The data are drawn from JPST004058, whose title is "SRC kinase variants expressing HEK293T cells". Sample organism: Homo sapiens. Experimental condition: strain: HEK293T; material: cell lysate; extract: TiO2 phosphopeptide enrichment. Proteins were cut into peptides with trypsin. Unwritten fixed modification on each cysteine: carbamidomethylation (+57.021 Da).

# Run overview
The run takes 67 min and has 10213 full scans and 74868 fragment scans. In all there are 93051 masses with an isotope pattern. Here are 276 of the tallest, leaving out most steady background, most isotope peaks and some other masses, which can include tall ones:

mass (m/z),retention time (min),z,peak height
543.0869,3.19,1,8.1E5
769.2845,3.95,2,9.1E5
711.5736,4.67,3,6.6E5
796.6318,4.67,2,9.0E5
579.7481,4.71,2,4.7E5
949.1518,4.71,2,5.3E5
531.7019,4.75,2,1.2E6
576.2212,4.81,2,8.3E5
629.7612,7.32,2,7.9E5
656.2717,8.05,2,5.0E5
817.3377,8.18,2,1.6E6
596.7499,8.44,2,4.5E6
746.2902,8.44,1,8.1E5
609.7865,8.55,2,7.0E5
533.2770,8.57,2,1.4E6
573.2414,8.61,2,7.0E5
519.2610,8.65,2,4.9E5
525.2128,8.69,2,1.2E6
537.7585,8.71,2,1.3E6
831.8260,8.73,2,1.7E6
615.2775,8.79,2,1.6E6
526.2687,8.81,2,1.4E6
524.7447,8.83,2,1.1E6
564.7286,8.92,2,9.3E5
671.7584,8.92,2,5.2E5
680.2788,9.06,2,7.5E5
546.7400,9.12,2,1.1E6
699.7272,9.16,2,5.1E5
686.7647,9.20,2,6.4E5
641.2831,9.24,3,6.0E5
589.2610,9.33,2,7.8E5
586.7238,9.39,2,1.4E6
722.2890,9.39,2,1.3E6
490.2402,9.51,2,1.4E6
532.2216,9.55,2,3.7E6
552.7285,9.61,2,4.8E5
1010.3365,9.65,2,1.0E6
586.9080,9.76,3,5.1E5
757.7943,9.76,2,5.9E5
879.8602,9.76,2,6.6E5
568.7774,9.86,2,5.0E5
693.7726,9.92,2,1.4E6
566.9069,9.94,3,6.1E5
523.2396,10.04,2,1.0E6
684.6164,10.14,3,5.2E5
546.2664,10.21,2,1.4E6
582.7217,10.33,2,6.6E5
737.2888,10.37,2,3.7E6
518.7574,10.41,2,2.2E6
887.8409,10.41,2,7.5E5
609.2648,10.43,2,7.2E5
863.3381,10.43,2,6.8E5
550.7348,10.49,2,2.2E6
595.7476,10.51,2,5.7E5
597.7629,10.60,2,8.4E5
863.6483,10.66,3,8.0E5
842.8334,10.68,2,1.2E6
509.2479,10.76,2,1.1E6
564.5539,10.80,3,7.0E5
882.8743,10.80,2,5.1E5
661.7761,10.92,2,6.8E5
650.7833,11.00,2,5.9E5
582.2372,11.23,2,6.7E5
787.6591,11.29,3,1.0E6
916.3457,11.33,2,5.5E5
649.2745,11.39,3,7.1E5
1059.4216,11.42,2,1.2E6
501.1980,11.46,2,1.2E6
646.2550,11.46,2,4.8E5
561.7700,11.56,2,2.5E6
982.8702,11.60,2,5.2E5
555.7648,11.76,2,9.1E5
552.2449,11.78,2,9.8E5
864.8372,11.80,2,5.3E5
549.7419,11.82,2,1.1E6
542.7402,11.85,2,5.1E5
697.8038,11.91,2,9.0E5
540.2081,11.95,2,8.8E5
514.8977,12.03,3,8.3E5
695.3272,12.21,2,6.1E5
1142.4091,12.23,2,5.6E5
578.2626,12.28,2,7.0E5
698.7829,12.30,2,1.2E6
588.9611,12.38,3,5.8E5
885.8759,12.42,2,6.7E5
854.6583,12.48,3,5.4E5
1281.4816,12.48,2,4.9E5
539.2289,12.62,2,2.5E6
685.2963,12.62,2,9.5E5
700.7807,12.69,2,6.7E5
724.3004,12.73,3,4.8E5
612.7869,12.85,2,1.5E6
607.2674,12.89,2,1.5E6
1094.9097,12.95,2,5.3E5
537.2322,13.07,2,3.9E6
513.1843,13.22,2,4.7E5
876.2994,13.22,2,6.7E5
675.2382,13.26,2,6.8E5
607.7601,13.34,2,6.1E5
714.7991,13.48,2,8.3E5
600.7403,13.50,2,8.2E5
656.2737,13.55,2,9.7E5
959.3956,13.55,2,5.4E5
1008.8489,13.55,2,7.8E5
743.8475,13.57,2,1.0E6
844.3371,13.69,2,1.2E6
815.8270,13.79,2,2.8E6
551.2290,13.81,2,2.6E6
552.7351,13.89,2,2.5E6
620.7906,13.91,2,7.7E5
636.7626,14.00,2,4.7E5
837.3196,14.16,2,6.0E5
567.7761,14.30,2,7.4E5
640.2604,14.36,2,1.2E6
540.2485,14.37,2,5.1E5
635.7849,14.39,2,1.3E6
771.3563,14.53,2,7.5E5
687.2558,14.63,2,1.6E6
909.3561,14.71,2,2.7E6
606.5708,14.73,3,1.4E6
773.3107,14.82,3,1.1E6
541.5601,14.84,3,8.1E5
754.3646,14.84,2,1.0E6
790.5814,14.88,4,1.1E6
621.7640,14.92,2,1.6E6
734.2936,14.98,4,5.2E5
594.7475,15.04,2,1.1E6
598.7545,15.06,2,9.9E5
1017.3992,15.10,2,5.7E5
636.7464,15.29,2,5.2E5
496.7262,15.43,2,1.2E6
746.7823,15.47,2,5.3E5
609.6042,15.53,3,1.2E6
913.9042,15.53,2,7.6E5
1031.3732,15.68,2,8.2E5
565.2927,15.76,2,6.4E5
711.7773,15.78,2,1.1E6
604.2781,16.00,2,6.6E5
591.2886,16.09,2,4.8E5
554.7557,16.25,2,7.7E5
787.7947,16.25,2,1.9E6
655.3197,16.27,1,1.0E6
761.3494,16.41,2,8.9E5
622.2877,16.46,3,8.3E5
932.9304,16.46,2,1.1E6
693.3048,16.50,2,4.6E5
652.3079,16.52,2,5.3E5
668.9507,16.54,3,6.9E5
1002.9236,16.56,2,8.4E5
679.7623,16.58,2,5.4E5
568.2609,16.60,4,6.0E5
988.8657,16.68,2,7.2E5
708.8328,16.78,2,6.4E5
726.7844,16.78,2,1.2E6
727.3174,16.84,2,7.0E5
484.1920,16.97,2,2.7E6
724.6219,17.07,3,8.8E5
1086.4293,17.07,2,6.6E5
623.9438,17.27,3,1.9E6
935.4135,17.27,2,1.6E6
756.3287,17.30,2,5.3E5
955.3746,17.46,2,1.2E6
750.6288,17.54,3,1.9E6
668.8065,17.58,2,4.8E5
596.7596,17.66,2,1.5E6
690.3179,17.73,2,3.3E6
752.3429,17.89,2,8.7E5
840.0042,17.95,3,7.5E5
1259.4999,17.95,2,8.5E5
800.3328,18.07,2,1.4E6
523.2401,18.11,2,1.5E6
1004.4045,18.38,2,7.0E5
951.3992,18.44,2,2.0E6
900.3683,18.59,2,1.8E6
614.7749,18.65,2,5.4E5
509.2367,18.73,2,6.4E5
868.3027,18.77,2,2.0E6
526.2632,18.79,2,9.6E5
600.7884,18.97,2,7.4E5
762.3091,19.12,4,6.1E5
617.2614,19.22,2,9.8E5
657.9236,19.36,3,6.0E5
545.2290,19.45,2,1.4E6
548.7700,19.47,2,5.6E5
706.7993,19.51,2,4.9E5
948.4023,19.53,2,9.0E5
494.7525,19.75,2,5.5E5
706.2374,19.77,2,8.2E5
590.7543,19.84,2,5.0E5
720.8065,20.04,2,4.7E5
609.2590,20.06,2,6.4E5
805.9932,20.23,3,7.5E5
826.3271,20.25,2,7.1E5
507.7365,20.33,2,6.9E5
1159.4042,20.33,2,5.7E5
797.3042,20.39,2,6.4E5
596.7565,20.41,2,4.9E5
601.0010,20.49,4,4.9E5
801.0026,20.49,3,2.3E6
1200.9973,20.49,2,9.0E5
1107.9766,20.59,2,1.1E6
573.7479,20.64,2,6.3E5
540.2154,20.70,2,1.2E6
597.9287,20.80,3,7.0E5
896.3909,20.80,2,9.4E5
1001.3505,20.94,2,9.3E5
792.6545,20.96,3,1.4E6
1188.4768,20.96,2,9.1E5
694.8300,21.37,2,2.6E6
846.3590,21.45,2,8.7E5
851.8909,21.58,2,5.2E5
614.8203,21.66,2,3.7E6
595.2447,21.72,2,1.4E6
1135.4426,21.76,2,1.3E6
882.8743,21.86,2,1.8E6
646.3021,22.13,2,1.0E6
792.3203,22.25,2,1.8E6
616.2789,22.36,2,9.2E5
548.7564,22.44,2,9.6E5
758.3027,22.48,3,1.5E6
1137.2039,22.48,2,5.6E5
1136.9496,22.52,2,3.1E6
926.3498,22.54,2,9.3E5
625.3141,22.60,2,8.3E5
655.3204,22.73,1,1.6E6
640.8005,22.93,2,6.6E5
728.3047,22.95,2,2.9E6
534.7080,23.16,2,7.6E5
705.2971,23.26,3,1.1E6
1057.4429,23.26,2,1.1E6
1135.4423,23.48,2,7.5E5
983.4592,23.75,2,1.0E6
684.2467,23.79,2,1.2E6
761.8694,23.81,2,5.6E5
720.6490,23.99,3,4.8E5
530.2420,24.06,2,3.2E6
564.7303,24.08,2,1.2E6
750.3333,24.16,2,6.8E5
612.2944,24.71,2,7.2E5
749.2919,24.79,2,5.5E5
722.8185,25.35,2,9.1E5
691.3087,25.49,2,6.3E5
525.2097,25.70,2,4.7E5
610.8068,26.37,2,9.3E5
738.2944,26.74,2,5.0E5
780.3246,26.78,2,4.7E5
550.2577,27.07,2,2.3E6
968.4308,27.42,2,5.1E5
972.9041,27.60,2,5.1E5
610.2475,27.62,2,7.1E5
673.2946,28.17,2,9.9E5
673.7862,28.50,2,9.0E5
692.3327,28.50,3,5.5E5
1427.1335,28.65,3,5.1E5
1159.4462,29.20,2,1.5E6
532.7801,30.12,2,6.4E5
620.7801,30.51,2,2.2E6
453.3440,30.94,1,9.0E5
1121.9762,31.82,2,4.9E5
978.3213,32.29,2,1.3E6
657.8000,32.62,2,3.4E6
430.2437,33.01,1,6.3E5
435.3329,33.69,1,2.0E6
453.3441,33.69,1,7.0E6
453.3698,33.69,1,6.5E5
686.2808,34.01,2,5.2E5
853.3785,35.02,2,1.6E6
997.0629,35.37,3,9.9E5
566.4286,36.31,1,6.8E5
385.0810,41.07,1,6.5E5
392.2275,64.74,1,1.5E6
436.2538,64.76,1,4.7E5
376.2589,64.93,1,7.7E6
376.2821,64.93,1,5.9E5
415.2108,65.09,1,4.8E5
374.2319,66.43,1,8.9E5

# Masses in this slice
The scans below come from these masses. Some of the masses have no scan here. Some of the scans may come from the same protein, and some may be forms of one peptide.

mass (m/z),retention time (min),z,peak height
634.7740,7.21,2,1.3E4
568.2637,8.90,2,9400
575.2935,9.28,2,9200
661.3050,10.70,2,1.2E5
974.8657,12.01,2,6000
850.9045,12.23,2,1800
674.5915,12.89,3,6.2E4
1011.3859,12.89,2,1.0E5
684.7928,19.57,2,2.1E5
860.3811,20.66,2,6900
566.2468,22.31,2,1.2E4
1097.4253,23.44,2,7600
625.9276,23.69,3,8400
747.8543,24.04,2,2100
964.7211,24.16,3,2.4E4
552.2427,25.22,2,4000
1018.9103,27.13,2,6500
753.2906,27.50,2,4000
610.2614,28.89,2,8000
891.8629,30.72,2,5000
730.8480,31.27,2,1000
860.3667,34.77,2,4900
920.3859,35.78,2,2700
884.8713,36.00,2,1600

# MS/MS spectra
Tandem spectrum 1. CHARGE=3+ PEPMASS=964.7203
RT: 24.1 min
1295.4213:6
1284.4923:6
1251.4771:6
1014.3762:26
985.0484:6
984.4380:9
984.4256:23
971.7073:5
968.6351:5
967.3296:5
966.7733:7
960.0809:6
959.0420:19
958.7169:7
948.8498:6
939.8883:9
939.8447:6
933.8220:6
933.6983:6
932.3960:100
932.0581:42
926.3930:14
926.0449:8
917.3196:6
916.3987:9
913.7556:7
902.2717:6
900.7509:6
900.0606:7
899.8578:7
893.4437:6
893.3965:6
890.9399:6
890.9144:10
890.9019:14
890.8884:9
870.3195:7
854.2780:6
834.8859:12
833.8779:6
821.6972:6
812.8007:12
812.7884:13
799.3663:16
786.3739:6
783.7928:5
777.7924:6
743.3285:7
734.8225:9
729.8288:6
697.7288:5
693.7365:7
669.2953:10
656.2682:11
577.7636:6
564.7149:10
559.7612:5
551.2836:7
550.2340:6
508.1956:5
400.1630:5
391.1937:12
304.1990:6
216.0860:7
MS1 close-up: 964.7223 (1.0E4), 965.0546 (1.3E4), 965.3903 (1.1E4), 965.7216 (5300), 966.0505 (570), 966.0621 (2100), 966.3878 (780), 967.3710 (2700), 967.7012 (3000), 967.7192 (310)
Fragment matches:
391.1937	y3
564.7149	y9++
577.7636	b11++
669.2953	b13-H2O++
799.3663	b15++
812.7884	y13++
833.8779	b16-H3PO4++
890.9019	b17-H3PO4++
899.8578	y16-H3PO4++
916.3987	y8-H3PO4
917.3196	y7
932.0581	precursor-H3PO4+++
932.3960	precursor-H3PO4+++ iso1
939.8447	y16-H2O++
939.8883	b17++
948.8498	y16++
958.7169	precursor-H2O+++
959.0420	precursor-NH3+++
1014.3762	y8
1251.4771	b22++
1295.4213	y10
Ranked matches: {"RGPNYTSGYGTNSELS(+79.97)NPSET(+79.97)ESER": "45%", "RGPNYTSGYGTNSELS(+79.97)NPS(+79.97)ETESER": "35%"}
Protein: RNA-binding protein FXR1 (FXR1, P51114), if the peptide is right

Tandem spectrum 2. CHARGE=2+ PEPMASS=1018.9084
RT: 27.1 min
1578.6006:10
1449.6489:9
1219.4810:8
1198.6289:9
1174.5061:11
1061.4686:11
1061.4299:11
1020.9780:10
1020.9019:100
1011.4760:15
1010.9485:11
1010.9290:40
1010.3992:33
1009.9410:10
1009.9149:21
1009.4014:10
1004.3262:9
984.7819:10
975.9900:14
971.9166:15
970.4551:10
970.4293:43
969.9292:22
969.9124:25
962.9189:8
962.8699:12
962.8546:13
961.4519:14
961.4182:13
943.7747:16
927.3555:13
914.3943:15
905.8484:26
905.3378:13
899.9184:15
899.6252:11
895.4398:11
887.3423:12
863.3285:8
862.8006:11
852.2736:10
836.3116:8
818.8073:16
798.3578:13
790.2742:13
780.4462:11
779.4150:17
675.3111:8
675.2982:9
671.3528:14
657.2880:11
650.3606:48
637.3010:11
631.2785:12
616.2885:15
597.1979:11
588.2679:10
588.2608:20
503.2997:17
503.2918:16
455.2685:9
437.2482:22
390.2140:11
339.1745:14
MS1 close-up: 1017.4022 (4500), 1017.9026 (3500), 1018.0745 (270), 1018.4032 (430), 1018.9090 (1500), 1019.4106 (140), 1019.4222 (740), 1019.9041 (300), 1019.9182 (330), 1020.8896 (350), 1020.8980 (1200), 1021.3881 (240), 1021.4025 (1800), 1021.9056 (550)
Fragment matches:
390.2140	y3
503.2918	y4
588.2608	b6
650.3606	y5
657.2880	b7-H2O
675.2982	b7
779.4150	y6
905.3378	y16++
969.9124	precursor-H3PO4++
1009.9149	precursor-H2O++
1010.3992	precursor-NH3++
1061.4299	y8
1578.6006	y13
Ranked matches: {"INSSGESGDES(+79.97)DEFLQSR": "98%"}
Protein: Eukaryotic translation initiation factor 5B (EIF5B, O60841)

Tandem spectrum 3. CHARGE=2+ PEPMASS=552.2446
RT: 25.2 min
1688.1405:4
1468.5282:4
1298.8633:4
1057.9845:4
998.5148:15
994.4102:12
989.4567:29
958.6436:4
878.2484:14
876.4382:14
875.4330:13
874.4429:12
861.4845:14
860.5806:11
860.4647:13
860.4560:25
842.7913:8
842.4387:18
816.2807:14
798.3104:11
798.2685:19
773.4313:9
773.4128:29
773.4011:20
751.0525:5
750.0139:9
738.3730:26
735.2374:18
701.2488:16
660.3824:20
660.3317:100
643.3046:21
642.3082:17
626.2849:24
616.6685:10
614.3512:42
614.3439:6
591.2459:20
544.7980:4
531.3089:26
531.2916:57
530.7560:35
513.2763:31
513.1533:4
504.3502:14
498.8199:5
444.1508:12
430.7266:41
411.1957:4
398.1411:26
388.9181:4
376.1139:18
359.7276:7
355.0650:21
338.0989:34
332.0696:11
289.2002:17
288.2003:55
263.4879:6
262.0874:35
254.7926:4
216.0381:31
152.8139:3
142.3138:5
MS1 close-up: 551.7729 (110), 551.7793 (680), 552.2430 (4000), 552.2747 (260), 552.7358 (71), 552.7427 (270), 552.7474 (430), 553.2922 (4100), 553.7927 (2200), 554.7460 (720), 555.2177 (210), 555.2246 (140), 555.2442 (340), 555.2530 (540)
Fragment matches:
216.0381	a1
288.2003	y2
430.7266	y7++
444.1508	b3
513.2763	y4-H2O
531.2916	y4
642.3082	y5-H2O
643.3046	y5-NH3
660.3317	y5
701.2488	b5
773.4128	y6
798.2685	b6-H2O
816.2807	b6
842.4387	y7-H2O
860.4560	y7
Ranked matches: {"Y(+79.97)SLEQDIR": "95%", "YS(+79.97)LEQDIR": "5%"}
Protein: Epidermal growth factor receptor substrate 15-like 1 (EPS15L1, Q9UBC2)

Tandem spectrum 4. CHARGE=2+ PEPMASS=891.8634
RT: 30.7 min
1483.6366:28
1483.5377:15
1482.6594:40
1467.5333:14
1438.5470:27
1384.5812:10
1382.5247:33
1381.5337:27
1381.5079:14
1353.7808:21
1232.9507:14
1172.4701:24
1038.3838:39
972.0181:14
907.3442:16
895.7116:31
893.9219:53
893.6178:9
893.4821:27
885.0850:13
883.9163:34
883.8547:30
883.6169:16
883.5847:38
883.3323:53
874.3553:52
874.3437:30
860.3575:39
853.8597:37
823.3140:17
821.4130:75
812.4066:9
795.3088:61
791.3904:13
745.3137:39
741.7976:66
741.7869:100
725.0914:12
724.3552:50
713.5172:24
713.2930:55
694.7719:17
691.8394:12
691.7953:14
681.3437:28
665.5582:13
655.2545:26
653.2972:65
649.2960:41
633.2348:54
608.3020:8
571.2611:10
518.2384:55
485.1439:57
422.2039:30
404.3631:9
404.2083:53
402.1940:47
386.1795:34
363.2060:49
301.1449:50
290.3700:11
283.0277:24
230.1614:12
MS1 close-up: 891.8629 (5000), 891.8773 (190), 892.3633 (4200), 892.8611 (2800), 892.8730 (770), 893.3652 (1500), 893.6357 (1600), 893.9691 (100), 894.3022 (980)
Fragment matches:
301.1449	b3
402.1940	b4
518.2384	y3
741.7869	y11++
745.3137	b7
883.3323	precursor-NH3++
907.3442	y6
1038.3838	y7
1381.5337	y10
Ranked matches: {"NSVTPDMMEEMY(+79.97)KK": "90%"}
Protein: Large ribosomal subunit protein uL18 (RPL5, P46777)

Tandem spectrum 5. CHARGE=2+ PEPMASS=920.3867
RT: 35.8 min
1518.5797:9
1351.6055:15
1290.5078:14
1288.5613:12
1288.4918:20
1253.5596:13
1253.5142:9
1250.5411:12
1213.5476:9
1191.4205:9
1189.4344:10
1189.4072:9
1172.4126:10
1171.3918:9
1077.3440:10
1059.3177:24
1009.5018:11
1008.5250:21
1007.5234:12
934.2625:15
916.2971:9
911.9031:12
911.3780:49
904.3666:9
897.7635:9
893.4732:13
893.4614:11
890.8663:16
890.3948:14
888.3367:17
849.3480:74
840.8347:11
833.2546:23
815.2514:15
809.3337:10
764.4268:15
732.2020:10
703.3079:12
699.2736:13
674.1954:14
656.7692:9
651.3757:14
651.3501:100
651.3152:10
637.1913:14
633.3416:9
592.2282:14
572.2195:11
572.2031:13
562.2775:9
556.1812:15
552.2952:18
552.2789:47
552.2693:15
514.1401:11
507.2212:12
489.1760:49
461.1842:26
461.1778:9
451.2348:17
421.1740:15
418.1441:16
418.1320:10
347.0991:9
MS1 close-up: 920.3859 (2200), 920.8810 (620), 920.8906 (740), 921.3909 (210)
Fragment matches:
418.1441	b4
451.2348	y3
461.1842	a5
489.1760	b5
552.2789	y4
572.2195	b6-H2O
633.3416	y5-H2O
651.3501	y5
703.3079	y11-NH3++
764.4268	y6
815.2514	b7-H2O
833.2546	b7
840.8347	y13-NH3++
849.3480	y13++
893.4732	y7
911.3780	precursor-H2O++
1007.5234	y8
1059.3177	b9-NH3
1171.3918	b10-H2O
1172.4126	b10-NH3
1189.4344	b10
1250.5411	y9
1288.4918	b11
1351.6055	y10
1518.5797	b13-H2O
Ranked matches: {"AACDATY(+79.97)NEIVTFER": "99%"}
Protein: RNA-binding protein FXR1 (FXR1, P51114)

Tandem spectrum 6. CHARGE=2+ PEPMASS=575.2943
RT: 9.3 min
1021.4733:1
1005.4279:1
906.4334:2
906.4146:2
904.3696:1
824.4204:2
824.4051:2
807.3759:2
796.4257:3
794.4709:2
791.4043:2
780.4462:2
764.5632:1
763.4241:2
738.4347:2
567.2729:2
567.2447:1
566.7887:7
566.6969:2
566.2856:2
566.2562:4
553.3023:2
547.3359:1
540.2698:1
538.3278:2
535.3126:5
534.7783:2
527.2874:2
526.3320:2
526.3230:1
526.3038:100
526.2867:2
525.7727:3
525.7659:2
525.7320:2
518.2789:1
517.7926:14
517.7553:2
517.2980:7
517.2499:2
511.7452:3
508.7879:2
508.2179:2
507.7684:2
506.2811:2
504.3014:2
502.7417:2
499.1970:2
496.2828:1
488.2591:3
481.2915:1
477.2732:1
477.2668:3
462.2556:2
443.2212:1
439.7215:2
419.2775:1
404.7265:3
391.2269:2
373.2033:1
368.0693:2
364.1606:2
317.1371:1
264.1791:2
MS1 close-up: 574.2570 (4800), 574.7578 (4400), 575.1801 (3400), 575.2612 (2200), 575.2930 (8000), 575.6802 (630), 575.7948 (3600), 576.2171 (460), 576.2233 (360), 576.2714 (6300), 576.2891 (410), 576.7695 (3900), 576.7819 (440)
Fragment matches:
317.1371	y5-H2O++
373.2033	y3
404.7265	b7-H3PO4++
481.2915	b4-H2O
526.3038	precursor-H3PO4++
553.3023	y5-H3PO4
566.2856	precursor-H2O++
566.7887	precursor-NH3++
796.4257	y7-H3PO4
807.3759	y6
906.4146	b7
Ranked matches: {"RVSRT(+79.97)PEPK": "85%", "RVS(+79.97)RTPEPK": "15%"}
Protein: Serine/arginine repetitive matrix protein 1 (SRRM1, Q8IYB3)

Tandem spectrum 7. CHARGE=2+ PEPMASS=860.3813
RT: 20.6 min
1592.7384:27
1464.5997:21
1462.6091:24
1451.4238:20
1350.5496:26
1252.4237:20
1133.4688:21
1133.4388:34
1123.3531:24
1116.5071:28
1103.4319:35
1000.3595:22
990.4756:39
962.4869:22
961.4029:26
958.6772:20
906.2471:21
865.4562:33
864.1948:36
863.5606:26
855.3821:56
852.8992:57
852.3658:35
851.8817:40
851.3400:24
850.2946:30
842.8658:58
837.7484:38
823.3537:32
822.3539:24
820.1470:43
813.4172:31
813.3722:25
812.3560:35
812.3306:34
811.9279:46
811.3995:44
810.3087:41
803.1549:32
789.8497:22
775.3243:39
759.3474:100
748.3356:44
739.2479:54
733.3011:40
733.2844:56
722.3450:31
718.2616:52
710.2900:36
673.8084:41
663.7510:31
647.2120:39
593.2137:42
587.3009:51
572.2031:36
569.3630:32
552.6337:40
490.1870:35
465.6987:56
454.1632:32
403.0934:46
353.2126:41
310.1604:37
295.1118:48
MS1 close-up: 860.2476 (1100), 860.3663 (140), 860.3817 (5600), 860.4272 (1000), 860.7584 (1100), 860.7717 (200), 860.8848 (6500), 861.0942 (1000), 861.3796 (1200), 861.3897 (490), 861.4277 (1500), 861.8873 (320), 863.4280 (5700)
Fragment matches:
353.2126	b3-H2O
587.3009	b5
733.2844	y5
759.3474	b7
811.3995	precursor-H3PO4++
961.4029	y7
1116.5071	b10
1133.4388	y9
1462.6091	y12
Ranked matches: {"KEISEGDEVEVY(+79.97)SR": "85%"}
Protein: RNA-binding protein FXR1 (FXR1, P51114)

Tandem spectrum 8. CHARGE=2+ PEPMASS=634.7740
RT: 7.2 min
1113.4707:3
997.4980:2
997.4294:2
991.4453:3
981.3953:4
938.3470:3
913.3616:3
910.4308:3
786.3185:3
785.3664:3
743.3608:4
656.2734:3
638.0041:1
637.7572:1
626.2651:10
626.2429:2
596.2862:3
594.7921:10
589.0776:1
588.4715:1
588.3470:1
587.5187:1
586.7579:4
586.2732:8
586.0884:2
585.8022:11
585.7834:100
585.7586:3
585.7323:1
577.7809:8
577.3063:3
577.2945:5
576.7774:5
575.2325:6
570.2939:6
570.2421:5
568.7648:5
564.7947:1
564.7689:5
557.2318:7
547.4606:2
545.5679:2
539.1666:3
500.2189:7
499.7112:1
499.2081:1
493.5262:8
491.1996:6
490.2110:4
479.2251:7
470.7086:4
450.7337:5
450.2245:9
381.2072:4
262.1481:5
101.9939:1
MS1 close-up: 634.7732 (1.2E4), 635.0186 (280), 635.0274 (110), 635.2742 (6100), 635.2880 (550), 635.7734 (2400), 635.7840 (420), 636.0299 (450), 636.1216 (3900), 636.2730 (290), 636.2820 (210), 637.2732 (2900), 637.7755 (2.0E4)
Fragment matches:
262.1481	y2
450.2245	y8-H3PO4++
490.2110	y8-H2O++
499.2081	y8++
499.7112	y8++ iso1
570.2421	b6
585.7834	precursor-H3PO4++
786.3185	y6
Ranked matches: {"GVDPNSRNS(+79.97)SR": "65%", "GVDPNS(+79.97)RNSSR": "20%"}
Protein: Jupiter microtubule associated homolog 1 (JPT1, Q9UK76)

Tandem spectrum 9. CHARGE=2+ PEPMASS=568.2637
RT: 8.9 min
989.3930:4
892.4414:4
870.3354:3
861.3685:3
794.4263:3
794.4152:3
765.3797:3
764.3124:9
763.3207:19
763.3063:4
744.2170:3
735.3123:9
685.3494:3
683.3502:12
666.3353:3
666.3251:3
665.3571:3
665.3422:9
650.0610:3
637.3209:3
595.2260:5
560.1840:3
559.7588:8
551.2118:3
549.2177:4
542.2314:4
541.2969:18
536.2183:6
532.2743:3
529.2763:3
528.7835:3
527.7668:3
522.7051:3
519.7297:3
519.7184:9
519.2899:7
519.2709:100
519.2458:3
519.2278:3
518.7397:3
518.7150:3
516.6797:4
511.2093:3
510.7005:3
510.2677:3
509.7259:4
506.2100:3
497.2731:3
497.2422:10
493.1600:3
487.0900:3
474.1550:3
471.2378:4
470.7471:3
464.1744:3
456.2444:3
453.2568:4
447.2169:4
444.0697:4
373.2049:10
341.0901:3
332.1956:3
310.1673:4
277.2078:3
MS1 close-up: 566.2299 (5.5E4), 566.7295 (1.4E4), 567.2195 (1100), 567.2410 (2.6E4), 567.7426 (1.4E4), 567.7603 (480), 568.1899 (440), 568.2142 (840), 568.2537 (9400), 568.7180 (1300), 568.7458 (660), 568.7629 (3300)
Fragment matches:
373.2049	y3
497.2422	b5-H3PO4
519.2709	precursor-H3PO4++
541.2969	y5
595.2260	b5
665.3422	b7-H3PO4
735.3123	a7
763.3063	b7
794.4152	y8-H3PO4
989.3930	b9
Ranked matches: {"SRSPS(+79.97)PAPEK": "45%", "SRS(+79.97)PSPAPEK": "35%", "S(+79.97)RSPSPAPEK": "10%"}
Protein: Serine/arginine repetitive matrix protein 1 (SRRM1, Q8IYB3)

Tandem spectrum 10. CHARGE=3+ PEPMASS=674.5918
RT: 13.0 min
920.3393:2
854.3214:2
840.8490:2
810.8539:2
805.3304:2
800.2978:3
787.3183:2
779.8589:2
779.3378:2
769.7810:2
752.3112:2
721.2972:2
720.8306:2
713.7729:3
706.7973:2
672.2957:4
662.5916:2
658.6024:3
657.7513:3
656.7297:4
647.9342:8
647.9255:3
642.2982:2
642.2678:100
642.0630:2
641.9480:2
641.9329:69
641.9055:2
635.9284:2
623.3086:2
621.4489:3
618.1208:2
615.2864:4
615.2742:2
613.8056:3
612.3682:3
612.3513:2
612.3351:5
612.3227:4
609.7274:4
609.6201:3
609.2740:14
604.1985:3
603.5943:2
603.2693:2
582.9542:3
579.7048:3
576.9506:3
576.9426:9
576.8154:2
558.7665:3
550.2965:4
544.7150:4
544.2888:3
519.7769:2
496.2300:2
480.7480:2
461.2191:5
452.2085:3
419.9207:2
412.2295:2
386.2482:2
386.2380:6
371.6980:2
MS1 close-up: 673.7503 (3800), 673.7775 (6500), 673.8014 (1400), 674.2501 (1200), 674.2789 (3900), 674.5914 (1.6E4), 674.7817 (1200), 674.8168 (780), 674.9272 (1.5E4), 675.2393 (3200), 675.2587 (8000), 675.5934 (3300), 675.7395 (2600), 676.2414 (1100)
Fragment matches:
386.2380	y4
412.2295	b4-H3PO4
461.2191	b8-H3PO4++
544.7150	b9-H3PO4++
612.3351	y6
641.9329	precursor-H3PO4+++
642.2678	precursor-H3PO4+++ iso1
656.7297	b11-H3PO4++
769.7810	b13-H3PO4++
779.3378	y7
800.2978	y14++
920.3393	b7
Ranked matches: {"RVS(+79.97)SS(+79.97)RSVS(+79.97)GS(+79.97)PEPAAK": "35%", "RVS(+79.97)SSRS(+79.97)VS(+79.97)GS(+79.97)PEPAAK": "25%", "RVSS(+79.97)S(+79.97)RSVS(+79.97)GS(+79.97)PEPAAK": "10%", "RVS(+79.97)S(+79.97)SRSVS(+79.97)GS(+79.97)PEPAAK": "10%"}
Protein: Serine/arginine repetitive matrix protein 1 (SRRM1, Q8IYB3), if the peptide is right

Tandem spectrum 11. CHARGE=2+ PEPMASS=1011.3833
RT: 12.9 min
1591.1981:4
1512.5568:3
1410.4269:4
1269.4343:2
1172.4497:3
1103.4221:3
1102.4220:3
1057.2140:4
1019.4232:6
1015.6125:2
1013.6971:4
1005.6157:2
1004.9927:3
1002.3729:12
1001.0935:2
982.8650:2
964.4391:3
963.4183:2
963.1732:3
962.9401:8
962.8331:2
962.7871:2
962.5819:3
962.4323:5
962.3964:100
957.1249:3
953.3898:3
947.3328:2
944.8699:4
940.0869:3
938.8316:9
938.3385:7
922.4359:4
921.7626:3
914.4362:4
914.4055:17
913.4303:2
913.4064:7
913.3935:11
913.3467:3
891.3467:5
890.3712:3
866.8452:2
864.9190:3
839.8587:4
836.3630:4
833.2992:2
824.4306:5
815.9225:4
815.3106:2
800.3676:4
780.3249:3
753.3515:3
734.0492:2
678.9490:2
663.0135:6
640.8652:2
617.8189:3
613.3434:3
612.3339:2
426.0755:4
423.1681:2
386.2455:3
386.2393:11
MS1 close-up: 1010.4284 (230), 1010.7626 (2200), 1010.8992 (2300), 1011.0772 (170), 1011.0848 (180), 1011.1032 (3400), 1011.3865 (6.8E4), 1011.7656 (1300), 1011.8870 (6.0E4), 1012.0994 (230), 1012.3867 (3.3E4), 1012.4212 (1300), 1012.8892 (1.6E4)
Fragment matches:
386.2393	y4
423.1681	b3
612.3339	y6
753.3515	b6
836.3630	y8
938.3385	b16++
962.3964	precursor-H3PO4++
1002.3729	precursor-H2O++
1019.4232	b8
1102.4220	y10
1103.4221	y10 iso1
1269.4343	y11
1410.4269	b11
1512.5568	y13
Ranked matches: {"RVS(+79.97)SSRS(+79.97)VS(+79.97)GS(+79.97)PEPAAK": "30%", "RVSS(+79.97)SRS(+79.97)VS(+79.97)GS(+79.97)PEPAAK": "25%", "RVS(+79.97)SS(+79.97)RSVS(+79.97)GS(+79.97)PEPAAK": "15%", "RVSS(+79.97)S(+79.97)RSVS(+79.97)GS(+79.97)PEPAAK": "10%"}
Protein: Serine/arginine repetitive matrix protein 1 (SRRM1, Q8IYB3)

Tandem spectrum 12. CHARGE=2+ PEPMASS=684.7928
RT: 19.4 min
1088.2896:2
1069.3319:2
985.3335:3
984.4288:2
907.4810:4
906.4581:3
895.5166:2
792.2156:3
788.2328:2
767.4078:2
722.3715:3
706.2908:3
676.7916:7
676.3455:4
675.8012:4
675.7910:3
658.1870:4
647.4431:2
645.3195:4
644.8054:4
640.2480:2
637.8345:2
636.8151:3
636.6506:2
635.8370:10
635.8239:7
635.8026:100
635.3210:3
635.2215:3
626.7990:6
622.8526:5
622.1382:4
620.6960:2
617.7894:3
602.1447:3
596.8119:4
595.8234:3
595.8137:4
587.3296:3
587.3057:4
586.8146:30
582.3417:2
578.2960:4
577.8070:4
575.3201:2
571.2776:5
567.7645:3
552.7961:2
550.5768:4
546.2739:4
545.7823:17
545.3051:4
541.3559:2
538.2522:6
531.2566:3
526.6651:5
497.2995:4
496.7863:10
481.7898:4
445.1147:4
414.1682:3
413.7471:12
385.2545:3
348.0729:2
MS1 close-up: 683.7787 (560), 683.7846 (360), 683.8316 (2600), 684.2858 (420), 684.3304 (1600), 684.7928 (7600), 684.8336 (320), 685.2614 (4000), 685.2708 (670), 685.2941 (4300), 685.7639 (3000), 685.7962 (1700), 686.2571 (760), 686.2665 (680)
Fragment matches:
385.2545	y3
413.7471	y7++
445.1147	b4-H3PO4
496.7863	y9-H3PO4++
541.3559	y4
545.7823	y9++
622.1382	b5-H2O
635.8026	precursor-H3PO4++
675.7910	precursor-H2O++
706.2908	internal PS(+79.97)PSTR
895.5166	y8-H3PO4
Ranked matches: {"(-17.03)-QS(+79.97)PS(+79.97)PSTRPIR": "80%", "(-17.03)-QS(+79.97)PSPST(+79.97)RPIR": "15%"}
Protein: Serine/arginine repetitive matrix protein 1 (SRRM1, Q8IYB3)

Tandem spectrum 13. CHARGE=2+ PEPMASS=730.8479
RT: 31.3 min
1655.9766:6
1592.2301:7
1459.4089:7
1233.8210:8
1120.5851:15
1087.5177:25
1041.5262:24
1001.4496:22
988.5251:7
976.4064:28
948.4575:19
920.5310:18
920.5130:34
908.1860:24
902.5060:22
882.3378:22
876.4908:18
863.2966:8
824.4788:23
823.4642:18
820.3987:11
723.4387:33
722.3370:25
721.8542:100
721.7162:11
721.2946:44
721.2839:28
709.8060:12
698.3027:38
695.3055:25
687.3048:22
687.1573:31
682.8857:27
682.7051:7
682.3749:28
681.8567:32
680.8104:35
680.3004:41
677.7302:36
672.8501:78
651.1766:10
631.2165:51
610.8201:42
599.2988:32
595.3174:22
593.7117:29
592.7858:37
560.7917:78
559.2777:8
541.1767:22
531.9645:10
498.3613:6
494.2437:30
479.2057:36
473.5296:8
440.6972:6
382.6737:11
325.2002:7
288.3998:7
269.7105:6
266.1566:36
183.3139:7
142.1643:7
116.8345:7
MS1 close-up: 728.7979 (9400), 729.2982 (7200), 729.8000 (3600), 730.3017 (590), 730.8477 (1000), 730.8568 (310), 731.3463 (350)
Fragment matches:
541.1767	b4
560.7917	y10-H3PO4++
681.8567	precursor-H3PO4++
721.8542	precursor-H2O++
722.3370	precursor-NH3++
823.4642	y7
902.5060	y8-H2O
920.5130	y8
1087.5177	y9
1120.5851	y10-H3PO4
Ranked matches: {"EIMS(+79.97)PTPVELHK": "60%"}
Protein: Glutamate receptor-interacting protein 1 (GRIP1, Q9Y3R0), if the peptide is right

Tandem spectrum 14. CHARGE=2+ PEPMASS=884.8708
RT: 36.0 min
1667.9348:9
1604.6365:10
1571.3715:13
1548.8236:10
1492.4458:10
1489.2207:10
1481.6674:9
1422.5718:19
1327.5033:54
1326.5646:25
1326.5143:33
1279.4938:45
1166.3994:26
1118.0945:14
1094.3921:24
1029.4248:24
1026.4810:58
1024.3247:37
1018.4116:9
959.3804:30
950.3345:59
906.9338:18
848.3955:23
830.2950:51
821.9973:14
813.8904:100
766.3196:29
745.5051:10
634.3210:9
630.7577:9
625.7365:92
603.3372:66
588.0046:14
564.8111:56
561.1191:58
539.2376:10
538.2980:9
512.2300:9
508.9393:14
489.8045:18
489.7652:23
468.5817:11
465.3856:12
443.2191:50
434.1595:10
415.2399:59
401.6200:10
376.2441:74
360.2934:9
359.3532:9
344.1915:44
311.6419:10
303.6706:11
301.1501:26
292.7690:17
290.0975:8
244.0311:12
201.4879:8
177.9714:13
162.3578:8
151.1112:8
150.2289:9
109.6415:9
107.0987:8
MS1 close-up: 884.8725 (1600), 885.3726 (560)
Fragment matches:
443.2191	b6
603.3372	y5
1166.3994	b11
1279.4938	b12
1326.5143	y10
1604.6365	b15-H2O
Ranked matches: {"AAGSGVSDYDY(+79.97)LDLDK": "35%", "AAGSGVSDY(+79.97)DYLDLDK": "25%"}
Protein: E3 ubiquitin-protein ligase TRIM9 (TRIM9, Q9C026), if the peptide is right

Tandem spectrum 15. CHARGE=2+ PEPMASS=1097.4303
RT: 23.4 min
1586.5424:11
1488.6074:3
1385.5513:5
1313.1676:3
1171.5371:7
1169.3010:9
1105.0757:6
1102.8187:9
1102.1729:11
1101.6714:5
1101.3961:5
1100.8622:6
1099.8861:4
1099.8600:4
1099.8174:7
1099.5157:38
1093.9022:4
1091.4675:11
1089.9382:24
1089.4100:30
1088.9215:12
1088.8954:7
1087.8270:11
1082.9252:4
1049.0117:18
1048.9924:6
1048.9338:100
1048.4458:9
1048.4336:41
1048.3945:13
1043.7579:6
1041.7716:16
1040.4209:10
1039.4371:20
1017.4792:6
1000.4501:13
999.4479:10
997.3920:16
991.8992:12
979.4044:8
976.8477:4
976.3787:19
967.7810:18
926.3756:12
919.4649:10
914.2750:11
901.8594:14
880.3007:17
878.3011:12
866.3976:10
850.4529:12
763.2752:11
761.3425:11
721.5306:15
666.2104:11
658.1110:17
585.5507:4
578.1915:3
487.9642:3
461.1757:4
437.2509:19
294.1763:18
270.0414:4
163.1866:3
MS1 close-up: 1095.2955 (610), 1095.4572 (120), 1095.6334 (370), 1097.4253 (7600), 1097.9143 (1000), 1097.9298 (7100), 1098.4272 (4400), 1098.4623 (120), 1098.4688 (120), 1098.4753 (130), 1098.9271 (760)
Fragment matches:
294.1763	y2
461.1757	y3
850.4529	b8
901.8594	b17-H3PO4++
919.4649	b9-H3PO4
976.3787	y17++
999.4479	b9-H2O
1040.4209	y18++
1048.4336	precursor-H3PO4++
1048.9338	precursor-H3PO4++ iso1
1088.9215	precursor-NH3++
1586.5424	y13
Ranked matches: {"NKPGPNIES(+79.97)GNEDDDAS(+79.97)FK": "90%"}
Protein: Eukaryotic translation initiation factor 5B (EIF5B, O60841)

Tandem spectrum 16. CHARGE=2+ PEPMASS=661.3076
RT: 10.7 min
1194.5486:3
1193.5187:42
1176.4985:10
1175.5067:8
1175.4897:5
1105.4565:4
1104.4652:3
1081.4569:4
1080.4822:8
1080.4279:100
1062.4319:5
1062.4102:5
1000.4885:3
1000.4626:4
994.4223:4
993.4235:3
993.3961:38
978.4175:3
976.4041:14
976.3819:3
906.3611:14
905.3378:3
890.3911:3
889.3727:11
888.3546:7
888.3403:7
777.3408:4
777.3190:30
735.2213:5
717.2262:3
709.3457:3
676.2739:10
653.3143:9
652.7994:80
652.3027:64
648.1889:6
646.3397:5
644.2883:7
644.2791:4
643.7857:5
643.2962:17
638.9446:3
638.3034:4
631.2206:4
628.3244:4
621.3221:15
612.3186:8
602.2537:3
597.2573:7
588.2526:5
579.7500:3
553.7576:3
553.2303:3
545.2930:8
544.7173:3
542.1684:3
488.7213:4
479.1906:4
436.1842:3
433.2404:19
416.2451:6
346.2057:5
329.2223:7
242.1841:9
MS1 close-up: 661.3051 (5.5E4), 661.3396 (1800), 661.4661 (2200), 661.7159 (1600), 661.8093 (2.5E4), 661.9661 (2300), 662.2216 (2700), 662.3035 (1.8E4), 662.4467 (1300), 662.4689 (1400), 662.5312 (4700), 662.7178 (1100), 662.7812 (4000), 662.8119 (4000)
Fragment matches:
242.1841	b2
329.2223	b3
346.2057	y3
416.2451	b4
433.2404	y4
436.1842	b7-H2O++
545.2930	b5
588.2526	b10++
597.2573	y10++
612.3186	precursor-H3PO4++
628.3244	b6-H2O
646.3397	b6
652.3027	precursor-H2O++
652.7994	precursor-NH3++
676.2739	y5
777.3190	y6
888.3546	y7-H2O
889.3727	b7
906.3611	y7
976.3819	y8-NH3
976.4041	b8
993.3961	y8
1062.4102	y9-H2O
1080.4279	y9
1104.4652	b9
1175.4897	b10
1176.4985	y10-NH3
1193.5187	y10
Ranked matches: {"KLSSETY(+79.97)SQAK": "99%"}
Protein: RNA cytosine C(5)-methyltransferase NSUN2 (NSUN2, Q08J23)

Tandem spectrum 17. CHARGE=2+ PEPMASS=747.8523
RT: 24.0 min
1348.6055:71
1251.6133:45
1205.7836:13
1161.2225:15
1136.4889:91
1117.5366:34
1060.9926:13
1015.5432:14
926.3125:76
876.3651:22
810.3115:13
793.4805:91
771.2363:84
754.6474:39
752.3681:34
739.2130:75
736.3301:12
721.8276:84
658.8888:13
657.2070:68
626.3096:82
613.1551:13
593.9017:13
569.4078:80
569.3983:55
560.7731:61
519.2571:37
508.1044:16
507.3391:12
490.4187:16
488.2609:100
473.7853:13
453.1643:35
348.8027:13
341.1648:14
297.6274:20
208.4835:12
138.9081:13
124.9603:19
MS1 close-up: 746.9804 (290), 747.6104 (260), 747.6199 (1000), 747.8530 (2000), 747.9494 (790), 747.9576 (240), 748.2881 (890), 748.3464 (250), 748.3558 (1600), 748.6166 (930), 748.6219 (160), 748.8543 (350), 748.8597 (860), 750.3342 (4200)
Fragment matches:
569.3983	y5
626.3096	y10++
771.2363	b6-H2O
793.4805	y7
926.3125	b7
1251.6133	y10
1348.6055	b11
Ranked matches: {"NETY(+79.97)NSHPLLVK": "70%"}
Protein: THO complex subunit 2 (THOC2, Q8NI27), if the peptide is right

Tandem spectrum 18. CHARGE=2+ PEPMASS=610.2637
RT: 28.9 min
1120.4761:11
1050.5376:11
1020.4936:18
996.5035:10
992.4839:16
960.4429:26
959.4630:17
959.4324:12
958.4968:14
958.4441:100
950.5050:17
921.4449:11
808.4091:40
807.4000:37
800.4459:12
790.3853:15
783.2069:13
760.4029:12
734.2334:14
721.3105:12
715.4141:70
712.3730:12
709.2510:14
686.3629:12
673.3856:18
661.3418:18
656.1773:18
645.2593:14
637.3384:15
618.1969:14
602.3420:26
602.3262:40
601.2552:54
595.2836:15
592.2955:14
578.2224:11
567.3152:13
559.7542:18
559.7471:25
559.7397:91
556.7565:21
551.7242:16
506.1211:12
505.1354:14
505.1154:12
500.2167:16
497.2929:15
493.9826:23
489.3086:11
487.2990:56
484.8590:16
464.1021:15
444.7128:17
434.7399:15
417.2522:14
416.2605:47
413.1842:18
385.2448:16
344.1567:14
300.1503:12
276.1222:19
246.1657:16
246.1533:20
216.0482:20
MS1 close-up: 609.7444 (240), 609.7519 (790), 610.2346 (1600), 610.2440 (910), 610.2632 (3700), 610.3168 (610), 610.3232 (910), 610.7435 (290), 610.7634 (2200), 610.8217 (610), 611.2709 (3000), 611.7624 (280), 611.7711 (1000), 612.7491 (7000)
Fragment matches:
246.1533	y2
416.2605	y4
487.2990	y5
505.1154	b3
559.7397	y9++
601.2552	precursor-H2O++
602.3262	y6
618.1969	b4
715.4141	y7
958.4441	y8
Ranked matches: {"TCY(+79.97)LDAGLAR": "99%"}
Protein: Large ribosomal subunit protein uL18 (RPL5, P46777)

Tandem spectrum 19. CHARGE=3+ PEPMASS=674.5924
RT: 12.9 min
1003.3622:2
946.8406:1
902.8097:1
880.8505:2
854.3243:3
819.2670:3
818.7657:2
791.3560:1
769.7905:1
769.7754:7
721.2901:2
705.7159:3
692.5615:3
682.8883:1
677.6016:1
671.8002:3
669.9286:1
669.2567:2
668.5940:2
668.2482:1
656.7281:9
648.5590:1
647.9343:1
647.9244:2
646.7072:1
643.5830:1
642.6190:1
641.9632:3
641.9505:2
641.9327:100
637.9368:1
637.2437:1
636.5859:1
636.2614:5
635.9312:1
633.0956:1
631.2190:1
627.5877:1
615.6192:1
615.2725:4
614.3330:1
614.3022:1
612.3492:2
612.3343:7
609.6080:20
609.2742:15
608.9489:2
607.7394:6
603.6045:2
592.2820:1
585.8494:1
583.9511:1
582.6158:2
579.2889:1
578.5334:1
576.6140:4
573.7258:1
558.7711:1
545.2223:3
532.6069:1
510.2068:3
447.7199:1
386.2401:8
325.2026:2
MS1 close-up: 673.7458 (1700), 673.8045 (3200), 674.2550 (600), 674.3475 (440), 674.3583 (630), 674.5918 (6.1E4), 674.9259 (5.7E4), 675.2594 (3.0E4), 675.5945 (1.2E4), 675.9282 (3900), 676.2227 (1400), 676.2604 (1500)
Fragment matches:
325.2026	b3-H3PO4
386.2401	y4
510.2068	b8++
612.3343	y6
641.9327	precursor-H3PO4+++
656.7281	b11-H3PO4++
705.7159	b11++
769.7754	b13-H3PO4++
818.7657	b13++
819.2670	b13++ iso1
902.8097	b15++
1003.3622	y9
Ranked matches: {"RVS(+79.97)S(+79.97)SRSVS(+79.97)GS(+79.97)PEPAAK": "15%", "RVS(+79.97)SS(+79.97)RSVS(+79.97)GS(+79.97)PEPAAK": "5%", "RVS(+79.97)SSRS(+79.97)VS(+79.97)GS(+79.97)PEPAAK": "5%", "RVSSS(+79.97)RS(+79.97)VS(+79.97)GS(+79.97)PEPAAK": "5%"}
Protein: Serine/arginine repetitive matrix protein 1 (SRRM1, Q8IYB3), if the peptide is right

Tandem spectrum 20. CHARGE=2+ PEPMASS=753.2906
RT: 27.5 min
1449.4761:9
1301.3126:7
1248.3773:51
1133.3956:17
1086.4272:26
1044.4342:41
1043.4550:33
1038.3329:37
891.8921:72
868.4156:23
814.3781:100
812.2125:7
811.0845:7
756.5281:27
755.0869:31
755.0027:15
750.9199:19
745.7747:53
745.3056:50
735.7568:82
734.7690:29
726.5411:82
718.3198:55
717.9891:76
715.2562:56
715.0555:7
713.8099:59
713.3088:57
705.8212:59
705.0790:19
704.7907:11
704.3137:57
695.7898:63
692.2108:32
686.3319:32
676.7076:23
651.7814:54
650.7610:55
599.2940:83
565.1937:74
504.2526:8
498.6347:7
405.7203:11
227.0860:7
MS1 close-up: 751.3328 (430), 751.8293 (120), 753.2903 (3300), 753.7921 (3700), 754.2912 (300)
Fragment matches:
692.2108	b6
704.3137	precursor-H3PO4++
814.3781	y6
1043.4550	y8
1086.4272	b10-H3PO4
Ranked matches: {"S(+79.97)HSANDSEEFFR": "65%", "SHS(+79.97)ANDSEEFFR": "25%"}
Protein: Uncharacterized protein KIAA0930 (KIAA0930, Q6ICG6)

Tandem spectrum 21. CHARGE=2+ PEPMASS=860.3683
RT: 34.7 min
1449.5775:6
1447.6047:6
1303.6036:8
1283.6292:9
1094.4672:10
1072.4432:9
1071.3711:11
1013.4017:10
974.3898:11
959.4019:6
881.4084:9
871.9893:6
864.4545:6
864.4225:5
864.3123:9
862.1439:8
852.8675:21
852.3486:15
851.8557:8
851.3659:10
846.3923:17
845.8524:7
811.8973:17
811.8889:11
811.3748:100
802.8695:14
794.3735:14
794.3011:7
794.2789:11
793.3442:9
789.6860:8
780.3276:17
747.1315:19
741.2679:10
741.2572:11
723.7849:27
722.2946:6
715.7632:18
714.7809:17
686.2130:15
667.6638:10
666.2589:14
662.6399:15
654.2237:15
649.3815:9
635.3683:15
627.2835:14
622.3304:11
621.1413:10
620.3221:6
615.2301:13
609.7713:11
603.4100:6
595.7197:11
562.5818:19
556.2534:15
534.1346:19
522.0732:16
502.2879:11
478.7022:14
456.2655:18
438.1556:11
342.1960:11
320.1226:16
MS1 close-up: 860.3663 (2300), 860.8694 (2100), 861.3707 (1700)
Fragment matches: no ion series assigned
Ranked matches: no peptide assigned

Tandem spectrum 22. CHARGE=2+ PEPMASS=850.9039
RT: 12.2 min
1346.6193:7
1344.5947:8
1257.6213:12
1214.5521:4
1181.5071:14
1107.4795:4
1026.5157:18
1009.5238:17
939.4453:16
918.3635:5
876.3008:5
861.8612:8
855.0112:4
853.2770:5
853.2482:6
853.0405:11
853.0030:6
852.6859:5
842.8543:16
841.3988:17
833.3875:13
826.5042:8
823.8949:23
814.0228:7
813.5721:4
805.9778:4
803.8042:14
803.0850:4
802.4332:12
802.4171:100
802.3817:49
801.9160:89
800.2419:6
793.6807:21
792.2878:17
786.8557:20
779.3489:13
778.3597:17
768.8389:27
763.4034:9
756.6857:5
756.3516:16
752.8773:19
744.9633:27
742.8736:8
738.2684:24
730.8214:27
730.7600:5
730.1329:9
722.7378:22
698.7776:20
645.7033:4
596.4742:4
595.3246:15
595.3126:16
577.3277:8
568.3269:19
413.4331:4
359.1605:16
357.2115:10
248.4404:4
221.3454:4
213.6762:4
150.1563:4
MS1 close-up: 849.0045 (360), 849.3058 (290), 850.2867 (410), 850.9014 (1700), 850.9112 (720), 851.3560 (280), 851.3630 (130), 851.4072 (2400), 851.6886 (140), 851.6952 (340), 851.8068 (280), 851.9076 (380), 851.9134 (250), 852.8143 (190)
Fragment matches:
357.2115	b3
768.8389	b14-H2O++
786.8557	y14++
801.9160	precursor-H3PO4++
802.4171	precursor-H3PO4++ iso1
1026.5157	y10
1344.5947	y12
Ranked matches: {"KIDT(+79.97)HPSPSHSSTVK": "25%", "KIDTHPS(+79.97)PSHSSTVK": "20%", "KIDTHPSPS(+79.97)HSSTVK": "5%"}
Protein: THO complex subunit 2 (THOC2, Q8NI27), if the peptide is right

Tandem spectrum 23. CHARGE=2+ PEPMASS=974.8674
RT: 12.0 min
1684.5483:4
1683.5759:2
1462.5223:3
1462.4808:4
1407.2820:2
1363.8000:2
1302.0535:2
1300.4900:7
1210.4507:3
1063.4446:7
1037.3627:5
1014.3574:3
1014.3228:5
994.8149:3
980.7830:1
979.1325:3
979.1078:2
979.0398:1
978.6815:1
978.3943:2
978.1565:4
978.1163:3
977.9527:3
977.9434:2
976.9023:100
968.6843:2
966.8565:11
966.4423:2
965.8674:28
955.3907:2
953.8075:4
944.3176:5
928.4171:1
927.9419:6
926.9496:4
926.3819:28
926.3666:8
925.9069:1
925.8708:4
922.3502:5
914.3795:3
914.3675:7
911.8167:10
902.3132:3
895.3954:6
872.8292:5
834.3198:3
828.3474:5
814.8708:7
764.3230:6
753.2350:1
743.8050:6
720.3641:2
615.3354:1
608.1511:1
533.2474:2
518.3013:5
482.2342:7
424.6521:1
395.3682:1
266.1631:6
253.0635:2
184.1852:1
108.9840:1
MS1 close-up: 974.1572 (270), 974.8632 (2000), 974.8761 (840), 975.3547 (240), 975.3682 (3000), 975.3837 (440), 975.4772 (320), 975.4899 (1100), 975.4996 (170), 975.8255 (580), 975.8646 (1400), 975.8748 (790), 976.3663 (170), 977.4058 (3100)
Fragment matches:
266.1631	b2
482.2342	b4
914.3675	y7
925.8708	precursor-H3PO4++
965.8674	precursor-H2O++
1300.4900	y10
1462.4808	b11
1683.5759	y13
Ranked matches: {"HKSES(+79.97)PCESPY(+79.97)PNEK": "65%", "HKSES(+79.97)PCES(+79.97)PYPNEK": "20%"}
Protein: THO complex subunit 2 (THOC2, Q8NI27)

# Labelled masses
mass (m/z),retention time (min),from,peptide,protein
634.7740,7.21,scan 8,GVDPNSRNS(+79.97)SR (site uncertain),JPT1
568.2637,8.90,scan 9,SRSPS(+79.97)PAPEK (site uncertain),SRRM1
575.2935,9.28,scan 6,RVSRT(+79.97)PEPK (site uncertain),SRRM1
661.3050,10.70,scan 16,KLSSETY(+79.97)SQAK,NSUN2
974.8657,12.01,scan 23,HKSES(+79.97)PCESPY(+79.97)PNEK (site uncertain),THOC2
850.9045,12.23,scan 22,KIDT(+79.97)HPSPSHSSTVK (only a guess),"THOC2, if the peptide is right"
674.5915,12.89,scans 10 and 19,RVS(+79.97)SS(+79.97)RSVS(+79.97)GS(+79.97)PEPAAK (only a guess),"SRRM1, if the peptide is right"
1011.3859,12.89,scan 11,RVS(+79.97)SSRS(+79.97)VS(+79.97)GS(+79.97)PEPAAK (site uncertain),SRRM1
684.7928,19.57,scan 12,(-17.03)-QS(+79.97)PS(+79.97)PSTRPIR (site uncertain),SRRM1
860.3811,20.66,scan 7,KEISEGDEVEVY(+79.97)SR,FXR1
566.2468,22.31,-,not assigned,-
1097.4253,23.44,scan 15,NKPGPNIES(+79.97)GNEDDDAS(+79.97)FK,EIF5B
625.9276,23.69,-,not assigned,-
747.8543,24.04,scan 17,NETY(+79.97)NSHPLLVK (uncertain),"THOC2, if the peptide is right"
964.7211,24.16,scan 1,RGPNYTSGYGTNSELS(+79.97)NPSET(+79.97)ESER (only a guess),"FXR1, if the peptide is right"
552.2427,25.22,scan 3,Y(+79.97)SLEQDIR (site uncertain),EPS15L1
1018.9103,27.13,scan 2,INSSGESGDES(+79.97)DEFLQSR,EIF5B
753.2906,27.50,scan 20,S(+79.97)HSANDSEEFFR (site uncertain),KIAA0930
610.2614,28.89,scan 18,TCY(+79.97)LDAGLAR,RPL5
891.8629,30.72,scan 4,NSVTPDMMEEMY(+79.97)KK,RPL5
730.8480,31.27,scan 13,EIMS(+79.97)PTPVELHK (uncertain),"GRIP1, if the peptide is right"
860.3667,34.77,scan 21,not assigned,-
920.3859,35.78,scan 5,AACDATY(+79.97)NEIVTFER,FXR1
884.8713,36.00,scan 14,AAGSGVSDYDY(+79.97)LDLDK (only a guess),"TRIM9, if the peptide is right"

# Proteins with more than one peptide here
- Scans 2 and 15: 2 peptides of Eukaryotic translation initiation factor 5B (EIF5B, O60841). These scans cover residues 180-197 and 206-224 of its 1220 residues.
- Scans 4 and 18: 2 peptides of Large ribosomal subunit protein uL18 (RPL5, P46777). These scans cover residues 143-152 and 229-242 of its 297 residues.
- Scans 5 and 7: 2 peptides of RNA-binding protein FXR1 (FXR1, P51114). These scans cover residues 57-70 and 97-111 of its 621 residues. Scan 1 may belong here too.
- Scans 6, 9, 11 and 12: 4 peptides of Serine/arginine repetitive matrix protein 1 (SRRM1, Q8IYB3). These scans cover residues 207-216, 712-731 and 746-762 of its 904 residues. Scans 10 and 19 may belong here too.